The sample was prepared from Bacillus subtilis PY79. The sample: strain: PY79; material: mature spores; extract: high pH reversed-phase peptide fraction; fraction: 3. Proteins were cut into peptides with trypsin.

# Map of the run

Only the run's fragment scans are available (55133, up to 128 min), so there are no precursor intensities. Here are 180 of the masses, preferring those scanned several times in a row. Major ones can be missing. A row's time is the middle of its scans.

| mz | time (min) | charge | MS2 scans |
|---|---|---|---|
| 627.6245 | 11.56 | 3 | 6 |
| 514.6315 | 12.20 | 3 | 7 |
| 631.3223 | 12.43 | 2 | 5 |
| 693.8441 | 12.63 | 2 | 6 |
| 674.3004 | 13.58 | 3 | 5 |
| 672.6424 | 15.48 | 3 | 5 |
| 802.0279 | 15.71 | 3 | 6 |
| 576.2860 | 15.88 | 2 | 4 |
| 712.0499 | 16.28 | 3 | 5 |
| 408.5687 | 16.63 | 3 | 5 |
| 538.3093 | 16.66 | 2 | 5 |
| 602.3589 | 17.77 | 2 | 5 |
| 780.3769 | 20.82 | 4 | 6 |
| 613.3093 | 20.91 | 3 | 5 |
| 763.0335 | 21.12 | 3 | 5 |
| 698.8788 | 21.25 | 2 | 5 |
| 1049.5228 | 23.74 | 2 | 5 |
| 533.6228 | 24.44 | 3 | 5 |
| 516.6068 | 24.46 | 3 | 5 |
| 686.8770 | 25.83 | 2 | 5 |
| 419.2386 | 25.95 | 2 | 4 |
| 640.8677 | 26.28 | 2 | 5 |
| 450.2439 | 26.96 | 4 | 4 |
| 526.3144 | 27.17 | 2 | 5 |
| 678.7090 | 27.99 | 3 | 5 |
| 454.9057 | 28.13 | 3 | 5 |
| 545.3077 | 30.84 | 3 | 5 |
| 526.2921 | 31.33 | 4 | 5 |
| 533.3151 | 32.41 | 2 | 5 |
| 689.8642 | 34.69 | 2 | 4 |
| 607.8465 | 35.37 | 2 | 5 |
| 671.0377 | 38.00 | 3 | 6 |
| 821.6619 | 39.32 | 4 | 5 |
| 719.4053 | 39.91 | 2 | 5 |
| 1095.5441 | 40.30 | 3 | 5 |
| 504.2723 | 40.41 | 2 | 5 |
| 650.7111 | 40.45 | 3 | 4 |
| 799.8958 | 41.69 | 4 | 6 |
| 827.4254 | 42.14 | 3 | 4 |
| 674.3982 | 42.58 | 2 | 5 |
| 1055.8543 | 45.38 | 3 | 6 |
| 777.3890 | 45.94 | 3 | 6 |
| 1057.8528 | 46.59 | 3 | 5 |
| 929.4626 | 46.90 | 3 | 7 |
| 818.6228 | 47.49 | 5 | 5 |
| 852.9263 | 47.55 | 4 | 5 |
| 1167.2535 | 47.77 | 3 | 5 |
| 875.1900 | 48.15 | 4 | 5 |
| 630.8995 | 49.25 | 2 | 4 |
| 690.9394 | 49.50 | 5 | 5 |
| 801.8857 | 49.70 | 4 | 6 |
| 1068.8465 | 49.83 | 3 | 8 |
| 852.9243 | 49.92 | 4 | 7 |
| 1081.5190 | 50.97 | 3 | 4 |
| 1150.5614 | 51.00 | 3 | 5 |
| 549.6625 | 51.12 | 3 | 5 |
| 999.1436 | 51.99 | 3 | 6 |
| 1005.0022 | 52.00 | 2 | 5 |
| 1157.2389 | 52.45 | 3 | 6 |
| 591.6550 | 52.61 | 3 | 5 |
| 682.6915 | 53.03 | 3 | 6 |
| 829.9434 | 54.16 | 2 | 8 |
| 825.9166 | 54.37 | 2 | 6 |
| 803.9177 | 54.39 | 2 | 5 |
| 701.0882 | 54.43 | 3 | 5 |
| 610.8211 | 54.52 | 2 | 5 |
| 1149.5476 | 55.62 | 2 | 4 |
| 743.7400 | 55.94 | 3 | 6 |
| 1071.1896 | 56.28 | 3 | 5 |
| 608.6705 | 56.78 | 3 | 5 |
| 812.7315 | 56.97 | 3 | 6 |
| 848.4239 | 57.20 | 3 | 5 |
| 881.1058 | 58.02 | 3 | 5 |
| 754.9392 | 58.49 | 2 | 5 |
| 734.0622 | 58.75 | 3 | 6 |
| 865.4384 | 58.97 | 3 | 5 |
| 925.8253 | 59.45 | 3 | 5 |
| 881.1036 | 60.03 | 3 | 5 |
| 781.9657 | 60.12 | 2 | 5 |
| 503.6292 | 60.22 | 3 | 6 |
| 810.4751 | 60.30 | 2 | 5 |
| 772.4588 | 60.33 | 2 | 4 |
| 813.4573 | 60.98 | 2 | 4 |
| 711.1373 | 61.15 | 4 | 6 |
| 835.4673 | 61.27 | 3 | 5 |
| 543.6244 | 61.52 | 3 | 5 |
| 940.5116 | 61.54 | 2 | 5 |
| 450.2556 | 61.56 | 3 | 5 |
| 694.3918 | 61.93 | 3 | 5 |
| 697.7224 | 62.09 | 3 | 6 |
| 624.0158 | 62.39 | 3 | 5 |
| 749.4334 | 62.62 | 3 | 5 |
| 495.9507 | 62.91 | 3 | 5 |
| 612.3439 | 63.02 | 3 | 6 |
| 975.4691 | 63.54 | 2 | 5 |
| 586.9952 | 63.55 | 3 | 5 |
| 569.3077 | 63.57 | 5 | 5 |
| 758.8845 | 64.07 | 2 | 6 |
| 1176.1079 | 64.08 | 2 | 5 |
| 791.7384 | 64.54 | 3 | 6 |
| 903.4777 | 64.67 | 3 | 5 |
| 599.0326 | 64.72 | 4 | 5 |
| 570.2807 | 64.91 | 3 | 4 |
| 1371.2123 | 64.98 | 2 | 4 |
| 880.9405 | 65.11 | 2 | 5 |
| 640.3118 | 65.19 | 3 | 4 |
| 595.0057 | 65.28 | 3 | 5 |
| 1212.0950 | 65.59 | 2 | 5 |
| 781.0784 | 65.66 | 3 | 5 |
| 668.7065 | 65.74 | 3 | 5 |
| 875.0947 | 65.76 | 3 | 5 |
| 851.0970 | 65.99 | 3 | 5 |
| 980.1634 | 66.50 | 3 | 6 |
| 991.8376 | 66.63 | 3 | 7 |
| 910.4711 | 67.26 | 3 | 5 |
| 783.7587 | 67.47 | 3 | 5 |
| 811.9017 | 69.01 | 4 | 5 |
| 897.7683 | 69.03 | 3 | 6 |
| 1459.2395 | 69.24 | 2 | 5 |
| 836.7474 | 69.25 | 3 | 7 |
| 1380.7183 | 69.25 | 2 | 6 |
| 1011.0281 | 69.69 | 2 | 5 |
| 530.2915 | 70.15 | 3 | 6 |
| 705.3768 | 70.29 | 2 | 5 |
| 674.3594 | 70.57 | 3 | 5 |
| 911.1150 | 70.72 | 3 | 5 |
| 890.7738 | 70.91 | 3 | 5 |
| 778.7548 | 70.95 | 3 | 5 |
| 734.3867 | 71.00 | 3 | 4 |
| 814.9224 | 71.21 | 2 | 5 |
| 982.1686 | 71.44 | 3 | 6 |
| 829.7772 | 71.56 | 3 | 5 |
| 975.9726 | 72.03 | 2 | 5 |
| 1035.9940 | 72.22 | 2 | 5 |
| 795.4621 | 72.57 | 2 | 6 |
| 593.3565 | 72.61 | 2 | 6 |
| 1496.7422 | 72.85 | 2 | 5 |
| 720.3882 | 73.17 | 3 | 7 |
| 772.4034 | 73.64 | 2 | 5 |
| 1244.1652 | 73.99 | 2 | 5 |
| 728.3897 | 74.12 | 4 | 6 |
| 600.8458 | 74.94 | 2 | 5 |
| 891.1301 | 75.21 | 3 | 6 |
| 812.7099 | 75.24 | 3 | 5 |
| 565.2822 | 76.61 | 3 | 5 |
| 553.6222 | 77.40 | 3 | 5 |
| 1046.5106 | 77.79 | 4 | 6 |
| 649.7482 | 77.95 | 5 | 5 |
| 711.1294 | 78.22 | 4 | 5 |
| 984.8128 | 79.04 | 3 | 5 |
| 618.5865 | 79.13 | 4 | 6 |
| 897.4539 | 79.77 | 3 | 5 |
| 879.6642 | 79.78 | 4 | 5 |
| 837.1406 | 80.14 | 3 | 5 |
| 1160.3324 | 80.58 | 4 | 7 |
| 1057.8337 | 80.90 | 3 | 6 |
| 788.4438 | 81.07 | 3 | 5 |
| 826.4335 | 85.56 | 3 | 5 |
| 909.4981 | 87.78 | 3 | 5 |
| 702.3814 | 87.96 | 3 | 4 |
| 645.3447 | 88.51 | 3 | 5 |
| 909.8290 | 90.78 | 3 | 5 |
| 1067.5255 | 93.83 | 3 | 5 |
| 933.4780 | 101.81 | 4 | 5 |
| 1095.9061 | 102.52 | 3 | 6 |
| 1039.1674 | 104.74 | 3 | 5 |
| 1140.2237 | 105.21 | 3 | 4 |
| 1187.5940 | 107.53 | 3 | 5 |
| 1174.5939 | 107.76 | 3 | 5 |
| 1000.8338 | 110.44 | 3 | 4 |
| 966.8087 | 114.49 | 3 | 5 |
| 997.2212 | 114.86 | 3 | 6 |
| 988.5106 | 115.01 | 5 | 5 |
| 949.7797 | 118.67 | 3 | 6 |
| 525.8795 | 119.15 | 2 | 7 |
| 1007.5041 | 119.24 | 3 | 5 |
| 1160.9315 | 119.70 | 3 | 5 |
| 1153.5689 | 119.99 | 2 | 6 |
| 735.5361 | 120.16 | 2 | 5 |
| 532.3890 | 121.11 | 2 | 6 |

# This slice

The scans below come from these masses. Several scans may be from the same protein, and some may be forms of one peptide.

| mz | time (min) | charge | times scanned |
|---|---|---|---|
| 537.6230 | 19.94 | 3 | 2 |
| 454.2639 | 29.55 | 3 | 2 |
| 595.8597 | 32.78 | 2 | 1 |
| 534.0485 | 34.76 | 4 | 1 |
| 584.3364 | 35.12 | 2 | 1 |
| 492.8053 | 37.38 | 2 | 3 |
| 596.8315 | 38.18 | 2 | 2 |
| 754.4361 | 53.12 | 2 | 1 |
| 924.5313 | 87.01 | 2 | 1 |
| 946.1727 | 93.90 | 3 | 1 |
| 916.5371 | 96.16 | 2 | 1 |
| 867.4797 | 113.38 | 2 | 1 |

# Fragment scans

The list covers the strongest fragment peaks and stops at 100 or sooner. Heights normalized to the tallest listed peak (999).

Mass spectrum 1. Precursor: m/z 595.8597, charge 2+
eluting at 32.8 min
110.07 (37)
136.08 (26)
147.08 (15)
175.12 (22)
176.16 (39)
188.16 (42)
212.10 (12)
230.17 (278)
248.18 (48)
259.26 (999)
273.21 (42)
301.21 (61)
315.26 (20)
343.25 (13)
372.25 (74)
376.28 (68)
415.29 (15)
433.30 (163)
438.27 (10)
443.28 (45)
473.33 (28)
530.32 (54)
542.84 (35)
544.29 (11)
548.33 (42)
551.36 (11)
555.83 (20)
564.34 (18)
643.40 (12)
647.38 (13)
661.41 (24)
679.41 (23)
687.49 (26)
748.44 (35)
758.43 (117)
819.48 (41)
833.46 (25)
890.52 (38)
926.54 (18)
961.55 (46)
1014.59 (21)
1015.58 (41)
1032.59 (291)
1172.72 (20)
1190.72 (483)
Annotated peaks: y1 +K(tmt) at 376.28, y2 +G at 433.30, y3 +D at 548.33, y4 +L at 661.41, y5 +S at 748.44, y6 +A at 819.48, y7 +A at 890.52, b1 +(tmt)-A at 301.21, b2 +A at 372.25, b3 +A at 443.28, b4 +S at 530.32, b5 +L at 643.40, b6 +D at 758.43, a1 at 273.21, a3 at 415.29, precursor at 1190.72, whole tag at 230.17
Putative peptide: (tmt)-AAASLDGK(tmt)
Probability: 99%
Source protein: Riboflavin biosynthesis protein RibD (ribD, P17618)

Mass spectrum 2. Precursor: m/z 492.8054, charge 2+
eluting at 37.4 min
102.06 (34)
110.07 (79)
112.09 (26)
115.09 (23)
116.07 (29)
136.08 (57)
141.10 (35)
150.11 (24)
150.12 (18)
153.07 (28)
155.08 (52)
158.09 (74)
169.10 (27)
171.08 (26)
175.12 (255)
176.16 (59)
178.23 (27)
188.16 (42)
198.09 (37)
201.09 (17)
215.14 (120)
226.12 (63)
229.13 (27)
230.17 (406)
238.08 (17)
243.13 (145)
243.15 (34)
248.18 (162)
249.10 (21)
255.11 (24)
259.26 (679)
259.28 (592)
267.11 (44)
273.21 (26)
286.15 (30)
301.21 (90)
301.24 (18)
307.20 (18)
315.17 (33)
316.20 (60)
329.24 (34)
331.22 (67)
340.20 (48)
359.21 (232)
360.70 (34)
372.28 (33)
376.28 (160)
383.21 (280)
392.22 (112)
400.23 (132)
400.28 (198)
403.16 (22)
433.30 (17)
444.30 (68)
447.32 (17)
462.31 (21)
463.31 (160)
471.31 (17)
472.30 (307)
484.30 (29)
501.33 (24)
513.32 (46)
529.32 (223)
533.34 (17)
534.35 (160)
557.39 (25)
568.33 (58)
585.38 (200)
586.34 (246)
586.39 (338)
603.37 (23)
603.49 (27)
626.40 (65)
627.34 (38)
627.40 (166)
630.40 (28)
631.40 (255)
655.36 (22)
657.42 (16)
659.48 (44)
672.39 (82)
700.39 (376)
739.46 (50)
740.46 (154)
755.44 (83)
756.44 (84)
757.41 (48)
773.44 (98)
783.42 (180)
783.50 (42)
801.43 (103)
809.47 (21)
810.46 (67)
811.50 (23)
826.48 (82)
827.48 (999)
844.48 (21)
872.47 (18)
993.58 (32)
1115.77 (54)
Annotated peaks: y1 +R at 175.12, y4 +PGA at 400.23, y5 +L at 513.32, y6 +I at 626.40, b1 +(tmt)-E at 359.21, b2 +I at 472.30, b3 +L at 585.38, b5 +PG at 739.46, y1-NH3 at 158.09, y2-NH3 at 229.13, y3-NH3 at 286.15, y4-NH3 at 383.21, a1 at 331.22, a2 at 444.30, a3 at 557.39, imm(E) at 102.06, imm(R-NH3) at 112.09, whole tag at 230.17
Putative peptide: (tmt)-EILPGAR
Probability: 99%
Source protein: 4-hydroxy-tetrahydrodipicolinate reductase (dapB, P42976)

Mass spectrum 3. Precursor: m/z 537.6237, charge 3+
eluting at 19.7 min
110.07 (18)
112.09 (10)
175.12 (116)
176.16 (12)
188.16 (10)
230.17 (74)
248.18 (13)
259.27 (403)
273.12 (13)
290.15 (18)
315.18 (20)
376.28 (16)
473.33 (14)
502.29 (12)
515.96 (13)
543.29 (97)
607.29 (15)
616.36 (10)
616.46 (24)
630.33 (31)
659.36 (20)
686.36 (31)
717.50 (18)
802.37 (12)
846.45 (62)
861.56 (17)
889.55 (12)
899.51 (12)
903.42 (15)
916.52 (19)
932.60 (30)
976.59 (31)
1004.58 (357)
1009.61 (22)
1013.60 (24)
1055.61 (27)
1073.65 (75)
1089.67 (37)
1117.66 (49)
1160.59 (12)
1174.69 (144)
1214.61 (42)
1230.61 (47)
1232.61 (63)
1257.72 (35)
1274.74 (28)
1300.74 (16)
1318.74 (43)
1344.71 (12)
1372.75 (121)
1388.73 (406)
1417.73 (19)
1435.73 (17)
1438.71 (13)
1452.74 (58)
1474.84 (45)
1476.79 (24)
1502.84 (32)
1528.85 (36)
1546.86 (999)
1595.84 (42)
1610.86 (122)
Annotated peaks: y1 +R at 175.12, y2 +D at 290.15, y5 +LGM(ox) at 607.29, b5 at 889.55, b6 +D at 1004.58, b7 +L at 1117.66, b8 +G at 1174.69, y2-NH3 at 273.12, y5-CH4SO at 543.29, y8-CH4SO at 802.37, y9-CH4SO at 903.42, b9-CH4SO at 1257.72, b10-CH4SO at 1372.75, a2 at 616.46, a3 at 717.50, a5 at 861.56, a6 at 976.59, a7 at 1089.67, precursor at 1610.86, imm(R-NH3) at 112.09, whole tag at 230.17
Putative peptide: (tmt)-GK(tmt)TGSDLGM(ox)DR
Probability: 99%
Source protein: Uridylate kinase (pyrH, O31749)

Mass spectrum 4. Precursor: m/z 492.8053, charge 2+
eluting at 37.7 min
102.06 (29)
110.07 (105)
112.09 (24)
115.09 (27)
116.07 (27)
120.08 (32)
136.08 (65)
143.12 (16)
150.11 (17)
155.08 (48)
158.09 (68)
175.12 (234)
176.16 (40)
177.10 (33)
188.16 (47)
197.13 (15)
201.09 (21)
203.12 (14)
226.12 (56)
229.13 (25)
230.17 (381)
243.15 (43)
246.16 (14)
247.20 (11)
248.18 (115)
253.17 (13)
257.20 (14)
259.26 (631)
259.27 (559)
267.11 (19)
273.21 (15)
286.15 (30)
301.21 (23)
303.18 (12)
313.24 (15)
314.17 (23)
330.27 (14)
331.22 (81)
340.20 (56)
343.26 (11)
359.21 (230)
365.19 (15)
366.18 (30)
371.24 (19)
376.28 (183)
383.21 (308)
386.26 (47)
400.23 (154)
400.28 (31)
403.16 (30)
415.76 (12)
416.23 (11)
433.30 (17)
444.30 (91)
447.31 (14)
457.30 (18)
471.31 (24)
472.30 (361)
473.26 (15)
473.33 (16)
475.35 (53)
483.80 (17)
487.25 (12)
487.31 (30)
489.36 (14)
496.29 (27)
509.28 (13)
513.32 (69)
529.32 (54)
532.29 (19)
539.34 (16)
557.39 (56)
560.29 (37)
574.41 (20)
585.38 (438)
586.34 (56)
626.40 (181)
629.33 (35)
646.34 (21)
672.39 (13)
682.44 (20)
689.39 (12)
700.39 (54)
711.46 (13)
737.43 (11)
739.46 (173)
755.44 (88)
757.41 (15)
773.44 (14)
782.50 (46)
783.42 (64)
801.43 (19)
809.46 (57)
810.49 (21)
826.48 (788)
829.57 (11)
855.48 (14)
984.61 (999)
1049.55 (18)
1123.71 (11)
The same precursor as scan 2 and at about the same time. Shared peaks include scan 2's b1, b2, b3, b5, y1, y4, y5 and y6.
Annotated peaks: y1 +R at 175.12, y2 +A at 246.16, y3 +G at 303.18, y4 +P at 400.23, y5 +L at 513.32, y6 +I at 626.40, b1 +(tmt)-E at 359.21, b2 +I at 472.30, b3 +L at 585.38, b4 +P at 682.44, b5 +G at 739.46, b6 +A at 810.49, y1-NH3 at 158.09, y2-NH3 at 229.13, y3-NH3 at 286.15, y4-NH3 at 383.21, y5-NH3 at 496.29, a1 at 331.22, a2 at 444.30, a3 at 557.39, a5 at 711.46, a6 at 782.50, precursor-H2O^2+ at 483.80, precursor at 984.61, int PGA at 226.12, imm(E) at 102.06, imm(R-NH3) at 112.09, whole tag at 230.17
Putative peptide: (tmt)-EILPGAR
Probability: 99%
Source protein: 4-hydroxy-tetrahydrodipicolinate reductase (dapB, P42976)

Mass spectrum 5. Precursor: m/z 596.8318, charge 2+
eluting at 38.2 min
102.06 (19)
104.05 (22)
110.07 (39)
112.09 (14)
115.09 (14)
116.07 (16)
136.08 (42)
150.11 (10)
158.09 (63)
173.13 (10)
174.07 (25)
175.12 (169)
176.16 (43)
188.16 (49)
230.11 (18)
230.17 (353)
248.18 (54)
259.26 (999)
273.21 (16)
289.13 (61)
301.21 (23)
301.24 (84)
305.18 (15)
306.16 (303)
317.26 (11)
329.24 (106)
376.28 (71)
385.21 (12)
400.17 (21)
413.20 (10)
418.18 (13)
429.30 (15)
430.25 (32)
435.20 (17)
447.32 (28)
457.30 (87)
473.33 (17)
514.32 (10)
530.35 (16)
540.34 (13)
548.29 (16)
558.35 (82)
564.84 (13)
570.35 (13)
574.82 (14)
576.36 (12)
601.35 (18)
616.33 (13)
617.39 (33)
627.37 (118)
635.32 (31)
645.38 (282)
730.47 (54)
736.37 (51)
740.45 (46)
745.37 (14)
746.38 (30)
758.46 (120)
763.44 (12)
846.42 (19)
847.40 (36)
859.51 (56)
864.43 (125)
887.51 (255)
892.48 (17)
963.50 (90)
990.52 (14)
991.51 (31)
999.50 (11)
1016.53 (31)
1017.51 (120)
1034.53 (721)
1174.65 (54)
Annotated peaks: y1 +R at 175.12, y2 +M at 306.16, y3 +E at 435.20, y4 +I at 548.29, y5 +S at 635.32, y6 +T at 736.37, y7 +Q at 864.43, b1 +(tmt)-V at 329.24, b2 +Q at 457.30, b3 +T at 558.35, b4 +S at 645.38, b5 +I at 758.46, b6 +E at 887.51, y1-NH3 at 158.09, y2-NH3 at 289.13, y3-NH3 at 418.18, y7-H2O at 846.42, y7-NH3 at 847.40, b3-H2O at 540.34, b4-H2O at 627.37, b5-H2O at 740.45, a1 at 301.24, a2 at 429.30, a3 at 530.35, a4 at 617.39, a5 at 730.47, a6 at 859.51, imm(E) at 102.06, imm(M) at 104.05, imm(R-NH3) at 112.09, whole tag at 230.17
Putative peptide: (tmt)-VQTSIEMR
Probability: 99%
Source protein: Uridylate kinase (pyrH, O31749)

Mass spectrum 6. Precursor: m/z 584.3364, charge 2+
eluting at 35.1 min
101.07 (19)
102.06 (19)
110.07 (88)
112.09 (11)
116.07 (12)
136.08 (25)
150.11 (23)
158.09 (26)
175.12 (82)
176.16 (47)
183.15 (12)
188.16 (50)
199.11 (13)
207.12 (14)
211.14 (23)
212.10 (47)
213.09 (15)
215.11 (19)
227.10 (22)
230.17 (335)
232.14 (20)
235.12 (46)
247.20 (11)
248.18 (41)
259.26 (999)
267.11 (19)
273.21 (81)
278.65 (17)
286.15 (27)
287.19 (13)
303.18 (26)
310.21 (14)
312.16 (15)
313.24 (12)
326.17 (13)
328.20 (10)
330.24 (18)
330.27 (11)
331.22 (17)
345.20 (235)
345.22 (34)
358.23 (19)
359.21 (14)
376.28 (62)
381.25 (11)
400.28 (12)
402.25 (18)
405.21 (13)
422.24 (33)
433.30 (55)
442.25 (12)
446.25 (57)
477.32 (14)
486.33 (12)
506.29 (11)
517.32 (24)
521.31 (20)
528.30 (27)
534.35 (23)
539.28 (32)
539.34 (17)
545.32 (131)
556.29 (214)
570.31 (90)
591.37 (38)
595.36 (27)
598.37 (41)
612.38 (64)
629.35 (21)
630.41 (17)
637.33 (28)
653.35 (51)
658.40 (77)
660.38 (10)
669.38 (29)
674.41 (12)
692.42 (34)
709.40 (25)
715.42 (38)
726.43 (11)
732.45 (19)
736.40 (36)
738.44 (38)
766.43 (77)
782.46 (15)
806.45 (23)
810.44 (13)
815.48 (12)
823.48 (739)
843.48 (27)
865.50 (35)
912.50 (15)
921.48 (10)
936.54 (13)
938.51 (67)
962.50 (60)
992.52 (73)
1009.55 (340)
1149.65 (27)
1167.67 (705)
Annotated peaks: y1 +R at 175.12, y2 +G at 232.14, y3 +A at 303.18, y4 +V at 402.25, y6 +PL at 612.38, y7 +N at 726.43, y8 +P at 823.48, b1 +(tmt)-D at 345.20, b2 +P at 442.25, b3 +N at 556.29, b4 +P at 653.35, b5 +L at 766.43, b6 +V at 865.50, b7 +A at 936.54, y1-NH3 at 158.09, y2-NH3 at 215.11, y3-NH3 at 286.15, y6-NH3 at 595.36, y7-NH3 at 709.40, y8-NH3 at 806.45, a3 at 528.30, a5 at 738.44, precursor at 1167.67, int PLV at 310.21, int PLVA at 381.25, int PNPL at 422.24, int PNPLV at 521.31, imm(R-NH3) at 112.09, whole tag at 230.17
Putative peptide: (tmt)-DPNPLVAGR
Probability: 99%
Source protein: Riboflavin biosynthesis protein RibD (ribD, P17618)
Further peaks fit a co-eluting peptide: (tmt)-ESVIGQSQTGTGK(tmt), charge 3, m/z 584.00; its peaks: y1 at 376.28, y2 at 433.30, b2 at 446.25, y3 at 534.35, b3 at 545.32, y4 at 591.37, b4 at 658.40, y5 at 692.42, b5 at 715.42, b6 at 843.48

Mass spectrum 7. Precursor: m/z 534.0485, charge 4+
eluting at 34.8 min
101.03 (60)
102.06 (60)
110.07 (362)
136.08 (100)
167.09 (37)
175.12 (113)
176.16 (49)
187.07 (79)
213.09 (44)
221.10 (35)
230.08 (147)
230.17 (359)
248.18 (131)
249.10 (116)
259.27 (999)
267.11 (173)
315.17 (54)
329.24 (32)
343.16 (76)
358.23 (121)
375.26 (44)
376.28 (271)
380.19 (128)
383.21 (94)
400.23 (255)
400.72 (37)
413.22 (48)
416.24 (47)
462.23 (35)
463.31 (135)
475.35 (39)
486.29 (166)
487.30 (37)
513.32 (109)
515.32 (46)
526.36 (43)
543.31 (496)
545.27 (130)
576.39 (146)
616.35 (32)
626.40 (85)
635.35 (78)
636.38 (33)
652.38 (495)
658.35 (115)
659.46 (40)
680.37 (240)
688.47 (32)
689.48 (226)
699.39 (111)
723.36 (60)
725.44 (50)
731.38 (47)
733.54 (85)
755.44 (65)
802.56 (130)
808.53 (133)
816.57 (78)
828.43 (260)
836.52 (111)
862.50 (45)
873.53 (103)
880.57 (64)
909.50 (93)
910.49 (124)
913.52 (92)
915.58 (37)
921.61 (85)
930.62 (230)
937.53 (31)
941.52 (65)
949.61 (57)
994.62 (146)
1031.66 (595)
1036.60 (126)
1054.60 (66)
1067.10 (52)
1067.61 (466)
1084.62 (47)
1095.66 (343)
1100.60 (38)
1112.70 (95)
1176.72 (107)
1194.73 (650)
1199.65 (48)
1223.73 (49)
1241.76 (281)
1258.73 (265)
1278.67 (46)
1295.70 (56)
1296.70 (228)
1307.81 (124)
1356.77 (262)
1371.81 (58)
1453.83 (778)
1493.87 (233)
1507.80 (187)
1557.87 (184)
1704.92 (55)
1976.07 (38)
Compared with scan 2, this peptide measures about 1148.57 Da heavier. Recurring here: scan 2's y1, y4, y5 and y6. Shifted by that mass: scan 2's b1 to 1507.80 (b9 here).
Annotated peaks: y1 +R at 175.12, y4 +PGA at 400.23, y5 +L at 513.32, y6 +I at 626.40, y7 +E at 755.44, y8 +K(tmt) at 1112.70, y10 +DE at 1356.77, y11 +P at 1453.83, b1 +(tmt)-Q at 358.23, b2 +Q at 486.29, b3 +G at 543.31, b4 +H at 680.37, b9 at 1507.80, y4-NH3 at 383.21, y9-H2O at 1223.73, a3 at 515.32, a4 at 652.38, precursor^2+ at 1067.10, int EK(tmt)E at 616.35, int PDEK(tmt) at 699.39, int DEK(tmt)E at 731.38, int PDEK(tmt)E at 828.43, int PDEK(tmt)EI at 941.52, imm(E) at 102.06, imm(H) at 110.07, whole tag at 230.17
Putative peptide: (tmt)-QQGHPDEK(tmt)EILPGAR
Probability: 99%
Source protein: 4-hydroxy-tetrahydrodipicolinate reductase (dapB, P42976)

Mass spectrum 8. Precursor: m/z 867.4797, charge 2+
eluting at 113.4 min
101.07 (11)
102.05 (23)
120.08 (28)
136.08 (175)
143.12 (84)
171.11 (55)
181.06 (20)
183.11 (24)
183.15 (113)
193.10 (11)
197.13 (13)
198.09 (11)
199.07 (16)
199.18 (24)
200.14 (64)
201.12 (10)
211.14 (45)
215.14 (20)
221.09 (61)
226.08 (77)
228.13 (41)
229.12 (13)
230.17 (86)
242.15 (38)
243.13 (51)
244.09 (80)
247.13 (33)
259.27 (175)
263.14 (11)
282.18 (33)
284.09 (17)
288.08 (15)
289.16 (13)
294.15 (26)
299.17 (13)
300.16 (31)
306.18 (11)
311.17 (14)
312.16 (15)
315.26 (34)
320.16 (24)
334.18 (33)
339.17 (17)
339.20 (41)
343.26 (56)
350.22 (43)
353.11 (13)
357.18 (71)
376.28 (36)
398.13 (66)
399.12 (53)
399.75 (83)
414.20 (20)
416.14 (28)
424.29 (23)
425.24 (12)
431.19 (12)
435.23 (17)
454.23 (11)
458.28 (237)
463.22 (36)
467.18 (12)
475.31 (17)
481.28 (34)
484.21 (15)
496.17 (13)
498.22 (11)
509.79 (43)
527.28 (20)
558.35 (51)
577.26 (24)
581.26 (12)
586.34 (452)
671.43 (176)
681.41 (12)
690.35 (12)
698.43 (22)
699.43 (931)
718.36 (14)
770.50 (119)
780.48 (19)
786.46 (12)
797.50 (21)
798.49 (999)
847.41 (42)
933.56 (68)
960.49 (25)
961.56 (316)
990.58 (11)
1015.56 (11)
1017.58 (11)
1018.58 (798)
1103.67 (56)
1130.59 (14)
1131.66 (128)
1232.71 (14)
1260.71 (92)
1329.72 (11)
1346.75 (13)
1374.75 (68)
Annotated peaks: y2 +ID at 247.13, b1 +(tmt)-I at 343.26, b2 +D at 458.28, b3 +Q at 586.34, b4 +L at 699.43, b5 +V at 798.49, b6 +Y at 961.56, b7 +G at 1018.58, b8 +L at 1131.66, b9 +E at 1260.71, b10 +N at 1374.75, y2-H2O at 229.12, b4-H2O at 681.41, b5-H2O at 780.48, a1 at 315.26, a3 at 558.35, a4 at 671.43, a5 at 770.50, a6 at 933.56, a7 at 990.58, a8 at 1103.67, a9 at 1232.71, a10 at 1346.75, int GL-CO at 143.12, int GL at 171.11, int YG-CO at 193.10, int NI-CO at 200.14, int LE-CO at 215.14, int YG at 221.09, int NI at 228.13, int QL at 242.15, int LE at 243.13, int DQ at 244.09, int VY at 263.14, int GLE at 300.16, int VYG at 320.16, int YGL at 334.18, int DQL at 357.18, int GLEN at 414.20, int YGLE at 463.22, imm(Q) at 101.07, imm(E) at 102.05, imm(Y) at 136.08, whole tag at 230.17
Putative peptide: (tmt)-IDQLVYGLENIID
Probability: 99%
Source protein: 4-hydroxy-tetrahydrodipicolinate reductase (dapB, P42976)

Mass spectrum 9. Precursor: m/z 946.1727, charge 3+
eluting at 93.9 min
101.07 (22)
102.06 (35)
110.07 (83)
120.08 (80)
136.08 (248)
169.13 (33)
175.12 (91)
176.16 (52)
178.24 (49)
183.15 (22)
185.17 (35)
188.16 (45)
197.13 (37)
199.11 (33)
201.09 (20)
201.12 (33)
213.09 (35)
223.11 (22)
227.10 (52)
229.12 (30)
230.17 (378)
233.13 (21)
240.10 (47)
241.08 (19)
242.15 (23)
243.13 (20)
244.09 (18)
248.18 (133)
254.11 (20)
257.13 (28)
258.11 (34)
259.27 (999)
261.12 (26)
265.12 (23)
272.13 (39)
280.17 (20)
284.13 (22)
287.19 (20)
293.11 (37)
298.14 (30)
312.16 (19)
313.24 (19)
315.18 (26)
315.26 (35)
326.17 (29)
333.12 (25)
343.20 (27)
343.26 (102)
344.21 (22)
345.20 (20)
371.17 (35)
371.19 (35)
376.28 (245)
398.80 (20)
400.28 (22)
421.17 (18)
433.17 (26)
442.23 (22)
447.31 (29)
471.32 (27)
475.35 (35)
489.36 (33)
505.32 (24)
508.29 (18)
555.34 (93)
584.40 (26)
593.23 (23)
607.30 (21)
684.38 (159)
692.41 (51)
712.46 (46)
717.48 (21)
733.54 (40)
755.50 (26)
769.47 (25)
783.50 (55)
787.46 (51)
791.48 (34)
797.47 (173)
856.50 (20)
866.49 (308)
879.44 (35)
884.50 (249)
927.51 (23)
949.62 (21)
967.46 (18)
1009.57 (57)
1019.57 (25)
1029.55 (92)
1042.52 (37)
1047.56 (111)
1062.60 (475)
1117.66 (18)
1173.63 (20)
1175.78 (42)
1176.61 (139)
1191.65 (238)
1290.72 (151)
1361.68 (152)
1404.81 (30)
Annotated peaks: no assignments
Putative peptide: unassigned

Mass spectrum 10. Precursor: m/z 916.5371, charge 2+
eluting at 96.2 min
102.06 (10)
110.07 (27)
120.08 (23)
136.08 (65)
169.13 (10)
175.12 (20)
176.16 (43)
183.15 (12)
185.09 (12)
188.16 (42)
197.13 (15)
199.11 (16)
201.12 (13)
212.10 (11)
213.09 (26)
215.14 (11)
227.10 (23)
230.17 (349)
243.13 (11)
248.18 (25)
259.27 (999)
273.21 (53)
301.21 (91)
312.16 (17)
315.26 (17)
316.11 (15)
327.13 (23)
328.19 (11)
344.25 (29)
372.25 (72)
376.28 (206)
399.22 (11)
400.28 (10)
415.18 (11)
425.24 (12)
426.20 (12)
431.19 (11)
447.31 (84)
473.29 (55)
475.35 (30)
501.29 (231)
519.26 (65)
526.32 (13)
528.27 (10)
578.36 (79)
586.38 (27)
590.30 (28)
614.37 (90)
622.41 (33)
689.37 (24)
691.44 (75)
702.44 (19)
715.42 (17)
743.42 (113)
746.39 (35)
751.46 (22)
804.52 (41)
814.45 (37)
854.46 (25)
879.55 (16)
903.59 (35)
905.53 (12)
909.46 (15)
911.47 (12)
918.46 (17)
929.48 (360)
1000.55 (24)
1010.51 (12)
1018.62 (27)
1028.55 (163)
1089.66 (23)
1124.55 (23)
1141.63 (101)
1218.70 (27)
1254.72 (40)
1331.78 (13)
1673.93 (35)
Annotated peaks: y1 +K(tmt) at 376.28, y2 +A at 447.31, y3 +M at 578.36, y4 +L at 691.44, y5 +I at 804.52, y6 +V at 903.59, y7 +D at 1018.62, y8 +A at 1089.66, y9 +E at 1218.70, y10 +I at 1331.78, b1 +(tmt)-A at 301.21, b2 +A at 372.25, b3 +E at 501.29, b4 +I at 614.37, b5 +E at 743.42, b6 +A at 814.45, b7 +D at 929.48, b8 +V at 1028.55, b9 +I at 1141.63, b10 +L at 1254.72, b7-H2O at 911.47, a1 at 273.21, a2 at 344.25, a3 at 473.29, a4 at 586.38, a5 at 715.42, a8 at 1000.55, int EI-CO at 215.14, int EI at 243.13, int EAD at 316.11, int DVI at 328.19, int ADVI at 399.22, int EADV at 415.18, imm(E) at 102.06, whole tag at 230.17
Putative peptide: (tmt)-AAEIEADVILMAK(tmt)
Probability: 99%
Source protein: Uridylate kinase (pyrH, O31749)

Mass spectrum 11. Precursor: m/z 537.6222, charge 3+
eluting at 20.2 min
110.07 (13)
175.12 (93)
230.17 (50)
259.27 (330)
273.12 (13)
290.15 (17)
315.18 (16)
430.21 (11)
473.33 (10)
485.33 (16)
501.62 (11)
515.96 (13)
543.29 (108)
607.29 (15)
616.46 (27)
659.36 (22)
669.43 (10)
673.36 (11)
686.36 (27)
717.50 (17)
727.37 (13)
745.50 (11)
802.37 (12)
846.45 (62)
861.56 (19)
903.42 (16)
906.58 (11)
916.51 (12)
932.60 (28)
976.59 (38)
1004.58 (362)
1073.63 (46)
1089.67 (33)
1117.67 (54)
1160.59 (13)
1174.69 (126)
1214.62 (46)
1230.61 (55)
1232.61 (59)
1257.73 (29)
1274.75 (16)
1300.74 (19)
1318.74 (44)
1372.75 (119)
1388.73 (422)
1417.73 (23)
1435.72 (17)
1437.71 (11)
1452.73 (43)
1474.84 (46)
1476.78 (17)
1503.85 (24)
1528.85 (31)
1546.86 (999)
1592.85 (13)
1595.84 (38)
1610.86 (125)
The same precursor as scan 3. Recurring here: scan 3's b6, b7, b8, y1, y2 and y5.
Annotated peaks: y1 +R at 175.12, y2 +D at 290.15, y5 +LGM(ox) at 607.29, b3 +(tmt)-GK(tmt)T at 745.50, b6 +GSD at 1004.58, b7 +L at 1117.67, b8 +G at 1174.69, y2-NH3 at 273.12, y4-CH4SO at 430.21, y5-CH4SO at 543.29, y8-CH4SO at 802.37, y9-CH4SO at 903.42, b9-CH4SO at 1257.73, b10-CH4SO at 1372.75, a2 at 616.46, a3 at 717.50, a6 at 976.59, a7 at 1089.67, precursor at 1610.86, whole tag at 230.17
Putative peptide: (tmt)-GK(tmt)TGSDLGM(ox)DR
Probability: 99%
Source protein: Uridylate kinase (pyrH, O31749)

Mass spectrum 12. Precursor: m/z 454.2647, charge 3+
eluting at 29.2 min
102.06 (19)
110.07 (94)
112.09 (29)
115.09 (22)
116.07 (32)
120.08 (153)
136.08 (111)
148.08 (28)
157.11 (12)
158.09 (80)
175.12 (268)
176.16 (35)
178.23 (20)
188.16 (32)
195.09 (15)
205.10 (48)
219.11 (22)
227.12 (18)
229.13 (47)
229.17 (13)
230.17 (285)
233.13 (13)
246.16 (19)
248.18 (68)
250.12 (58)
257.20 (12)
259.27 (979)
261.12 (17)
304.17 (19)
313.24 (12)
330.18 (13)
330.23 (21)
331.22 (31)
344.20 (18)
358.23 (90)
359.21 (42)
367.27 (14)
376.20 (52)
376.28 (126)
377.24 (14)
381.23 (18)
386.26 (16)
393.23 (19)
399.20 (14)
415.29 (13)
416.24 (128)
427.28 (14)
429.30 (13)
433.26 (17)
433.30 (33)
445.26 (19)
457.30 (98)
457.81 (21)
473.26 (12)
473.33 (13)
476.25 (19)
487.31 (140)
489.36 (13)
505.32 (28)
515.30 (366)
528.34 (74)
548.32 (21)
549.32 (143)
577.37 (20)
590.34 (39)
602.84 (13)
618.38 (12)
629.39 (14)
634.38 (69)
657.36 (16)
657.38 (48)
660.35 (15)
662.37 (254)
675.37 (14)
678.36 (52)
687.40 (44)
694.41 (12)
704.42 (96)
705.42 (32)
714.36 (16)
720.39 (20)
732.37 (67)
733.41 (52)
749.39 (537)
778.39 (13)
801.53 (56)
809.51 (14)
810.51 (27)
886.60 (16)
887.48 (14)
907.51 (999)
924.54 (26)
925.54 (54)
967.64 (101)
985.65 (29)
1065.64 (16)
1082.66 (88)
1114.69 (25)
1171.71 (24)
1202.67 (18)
Annotated peaks: y1 +R at 175.12, y2 +R at 331.22, y5 +PYI at 704.42, b1 +(tmt)-Q at 358.23, b2 +V at 457.30, b3 +A at 528.34, b4 +E at 657.38, y1-H2O at 157.11, y1-NH3 at 158.09, y3-NH3 at 427.28, y4-NH3 at 590.34, y5-NH3 at 687.40, y5-NH3^2+ at 344.20, y7-NH3 at 887.48, a1 at 330.23, a2 at 429.30, a4 at 629.39, imm(E) at 102.06, imm(R-NH3) at 112.09, imm(Y) at 136.08, whole tag at 230.17
Putative peptide: (tmt)-QVAEPYIRR
Probability: 70%
Source protein: Uridylate kinase (pyrH, O31749), if the peptide is right

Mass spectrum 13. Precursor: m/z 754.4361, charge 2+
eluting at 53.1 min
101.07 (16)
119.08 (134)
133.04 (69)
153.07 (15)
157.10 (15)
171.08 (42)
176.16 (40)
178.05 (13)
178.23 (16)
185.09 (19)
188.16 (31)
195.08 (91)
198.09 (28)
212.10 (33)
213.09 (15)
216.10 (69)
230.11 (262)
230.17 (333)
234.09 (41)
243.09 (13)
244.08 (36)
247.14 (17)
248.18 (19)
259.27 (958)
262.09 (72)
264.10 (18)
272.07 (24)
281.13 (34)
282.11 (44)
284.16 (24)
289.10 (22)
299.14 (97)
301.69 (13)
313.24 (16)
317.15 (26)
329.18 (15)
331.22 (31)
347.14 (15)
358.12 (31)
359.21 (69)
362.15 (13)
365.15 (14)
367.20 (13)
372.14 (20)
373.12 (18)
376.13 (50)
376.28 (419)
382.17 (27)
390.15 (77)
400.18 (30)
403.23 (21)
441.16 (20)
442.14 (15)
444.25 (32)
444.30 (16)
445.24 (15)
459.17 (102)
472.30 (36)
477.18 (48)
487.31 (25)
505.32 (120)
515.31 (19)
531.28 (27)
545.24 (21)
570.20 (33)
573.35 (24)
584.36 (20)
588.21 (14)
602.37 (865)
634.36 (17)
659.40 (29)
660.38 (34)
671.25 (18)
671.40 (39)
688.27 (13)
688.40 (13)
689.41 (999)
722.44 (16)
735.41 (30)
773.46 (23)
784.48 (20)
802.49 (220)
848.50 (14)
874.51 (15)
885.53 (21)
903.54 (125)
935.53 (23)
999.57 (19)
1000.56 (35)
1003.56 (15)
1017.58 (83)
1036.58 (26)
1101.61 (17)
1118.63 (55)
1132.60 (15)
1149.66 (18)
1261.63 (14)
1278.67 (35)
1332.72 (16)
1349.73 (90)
Annotated peaks: y1 +K(tmt) at 376.28, y2 +E at 505.32, y3 +E at 634.36, y4 +T at 735.41, y5 +L at 848.50, y6 +S at 935.53, y7 +T at 1036.58, y8 +L at 1149.66, b1 +(tmt)-E at 359.21, b2 +L at 472.30, b3 +T at 573.35, b4 +S at 660.38, b5 +L at 773.46, b6 +T at 874.51, b7 +E at 1003.56, b8 +E at 1132.60, y2-H2O at 487.31, a1 at 331.22, a2 at 444.30, whole tag at 230.17
Putative peptide: (tmt)-ELTSLTEEK(tmt)
Probability: 90%
Source protein: 4-hydroxy-tetrahydrodipicolinate reductase (dapB, P42976)

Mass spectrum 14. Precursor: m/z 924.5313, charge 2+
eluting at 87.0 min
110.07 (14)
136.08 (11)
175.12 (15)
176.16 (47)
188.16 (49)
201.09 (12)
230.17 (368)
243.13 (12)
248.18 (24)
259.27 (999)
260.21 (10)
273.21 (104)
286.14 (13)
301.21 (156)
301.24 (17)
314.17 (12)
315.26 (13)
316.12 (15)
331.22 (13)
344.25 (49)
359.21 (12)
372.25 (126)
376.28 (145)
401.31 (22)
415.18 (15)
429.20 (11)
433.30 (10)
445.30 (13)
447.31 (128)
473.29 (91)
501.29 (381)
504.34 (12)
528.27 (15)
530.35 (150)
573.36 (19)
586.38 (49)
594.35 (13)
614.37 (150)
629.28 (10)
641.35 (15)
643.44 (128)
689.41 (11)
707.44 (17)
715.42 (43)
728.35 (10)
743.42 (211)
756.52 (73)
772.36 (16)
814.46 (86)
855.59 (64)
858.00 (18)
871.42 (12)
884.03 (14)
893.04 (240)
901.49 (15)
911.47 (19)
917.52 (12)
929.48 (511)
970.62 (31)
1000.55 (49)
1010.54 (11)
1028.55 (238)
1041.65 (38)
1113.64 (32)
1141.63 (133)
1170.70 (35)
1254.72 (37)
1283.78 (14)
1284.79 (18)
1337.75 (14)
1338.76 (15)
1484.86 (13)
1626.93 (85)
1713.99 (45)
Relative to scan 10, the neutral mass is about 15.99 Da heavier. The peaks in common include scan 10's b5, b6, b7, b8, b9, b10, y1 and y2. Shifted by that mass: scan 10's y3 to 594.35, y4 to 707.44.
Annotated peaks: y1 +K(tmt) at 376.28, y2 +A at 447.31, y3 +M(ox) at 594.35, y4 +L at 707.44, b1 +(tmt)-A at 301.21, b2 +A at 372.25, b3 +E at 501.29, b4 +I at 614.37, b5 +E at 743.42, b6 +A at 814.46, b7 +D at 929.48, b8 +V at 1028.55, b9 +I at 1141.63, b10 +L at 1254.72, y3-CH4SO at 530.35, y4-CH4SO at 643.44, y5-CH4SO at 756.52, y6-CH4SO at 855.59, y7-CH4SO at 970.62, y8-CH4SO at 1041.65, y9-CH4SO at 1170.70, y10-CH4SO at 1283.78, b7-H2O at 911.47, b8-H2O at 1010.54, b11-CH4SO at 1337.75, a1 at 273.21, a2 at 344.25, a3 at 473.29, a4 at 586.38, a5 at 715.42, a7 at 901.49, a8 at 1000.55, a9 at 1113.64, int AE at 201.09, int EI at 243.13, int ADV at 286.14, int AEI at 314.17, int EAD at 316.12, int EADV at 415.18, int IEAD at 429.20, whole tag at 230.17, y10-CH4SO iso1 at 1284.79, b11-CH4SO iso1 at 1338.76
Putative peptide: (tmt)-AAEIEADVILM(ox)AK(tmt)
Probability: 99%
Source protein: Uridylate kinase (pyrH, O31749)

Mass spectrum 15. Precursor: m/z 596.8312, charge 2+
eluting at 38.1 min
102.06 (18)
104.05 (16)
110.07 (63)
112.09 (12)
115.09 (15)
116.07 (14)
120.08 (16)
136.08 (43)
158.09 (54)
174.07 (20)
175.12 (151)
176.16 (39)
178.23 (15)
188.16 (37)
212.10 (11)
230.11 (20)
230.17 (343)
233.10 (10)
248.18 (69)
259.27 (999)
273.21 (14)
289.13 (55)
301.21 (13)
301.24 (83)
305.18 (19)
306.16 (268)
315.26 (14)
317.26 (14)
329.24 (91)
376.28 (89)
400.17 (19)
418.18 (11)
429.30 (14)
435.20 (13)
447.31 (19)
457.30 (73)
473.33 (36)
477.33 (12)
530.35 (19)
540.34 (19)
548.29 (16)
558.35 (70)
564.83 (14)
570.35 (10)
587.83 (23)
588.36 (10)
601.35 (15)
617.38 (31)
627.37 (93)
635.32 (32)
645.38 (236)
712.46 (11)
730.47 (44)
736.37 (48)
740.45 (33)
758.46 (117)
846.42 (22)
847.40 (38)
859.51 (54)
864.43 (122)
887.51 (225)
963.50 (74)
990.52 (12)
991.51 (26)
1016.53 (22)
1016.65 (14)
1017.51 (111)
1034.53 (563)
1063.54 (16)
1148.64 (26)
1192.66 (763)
Same precursor as scan 5 and at about the same time. Recurring here: scan 5's b6, y1, y2, y3, y4, y5, y6 and y7.
Annotated peaks: y1 +R at 175.12, y2 +M at 306.16, y3 +E at 435.20, y4 +I at 548.29, y5 +S at 635.32, y6 +T at 736.37, y7 +Q at 864.43, b1 +(tmt)-V at 329.24, b2 +Q at 457.30, b3 +T at 558.35, b4 +S at 645.38, b5 +I at 758.46, b6 +E at 887.51, y1-NH3 at 158.09, y2-NH3 at 289.13, y3-NH3 at 418.18, y7-H2O at 846.42, y7-NH3 at 847.40, b3-H2O at 540.34, b4-H2O at 627.37, b5-H2O at 740.45, a1 at 301.24, a2 at 429.30, a3 at 530.35, a4 at 617.38, a5 at 730.47, a6 at 859.51, precursor-H2O^2+ at 587.83, precursor at 1192.66, imm(E) at 102.06, imm(M) at 104.05, imm(R-NH3) at 112.09, whole tag at 230.17
Putative peptide: (tmt)-VQTSIEMR
Probability: 99%
Source protein: Uridylate kinase (pyrH, O31749)

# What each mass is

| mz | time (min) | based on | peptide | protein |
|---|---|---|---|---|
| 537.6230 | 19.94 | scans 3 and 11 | (tmt)-GK(tmt)TGSDLGM(ox)DR | pyrH |
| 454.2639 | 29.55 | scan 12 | (tmt)-QVAEPYIRR (uncertain) | pyrH, if the peptide is right |
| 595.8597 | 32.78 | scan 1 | (tmt)-AAASLDGK(tmt) | ribD |
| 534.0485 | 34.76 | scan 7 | (tmt)-QQGHPDEK(tmt)EILPGAR | dapB |
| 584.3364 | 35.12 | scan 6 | (tmt)-DPNPLVAGR | ribD |
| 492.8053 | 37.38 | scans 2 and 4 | (tmt)-EILPGAR | dapB |
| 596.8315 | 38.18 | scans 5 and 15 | (tmt)-VQTSIEMR | pyrH |
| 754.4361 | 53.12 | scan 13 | (tmt)-ELTSLTEEK(tmt) | dapB |
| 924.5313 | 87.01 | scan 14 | (tmt)-AAEIEADVILM(ox)AK(tmt) | pyrH |
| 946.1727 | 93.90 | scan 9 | unassigned | - |
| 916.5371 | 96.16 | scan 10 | (tmt)-AAEIEADVILMAK(tmt) | pyrH |
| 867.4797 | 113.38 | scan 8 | (tmt)-IDQLVYGLENIID | dapB |

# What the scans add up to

- Scans 1 and 6: 2 peptides of Riboflavin biosynthesis protein RibD (ribD, P17618). These scans cover residues 101-109 and 152-159 of its 361 residues.
- Scans 2, 4, 7, 8 and 13: 4 peptides of 4-hydroxy-tetrahydrodipicolinate reductase (dapB, P42976). These scans cover residues 111-119, 183-197 and 255-267 of its 267 residues.
- Scans 3, 5, 10, 11, 14 and 15: 3 peptides of Uridylate kinase (pyrH, O31749). These scans cover residues 60-70, 101-108 and 150-162 of its 240 residues. Scan 12 may belong here too.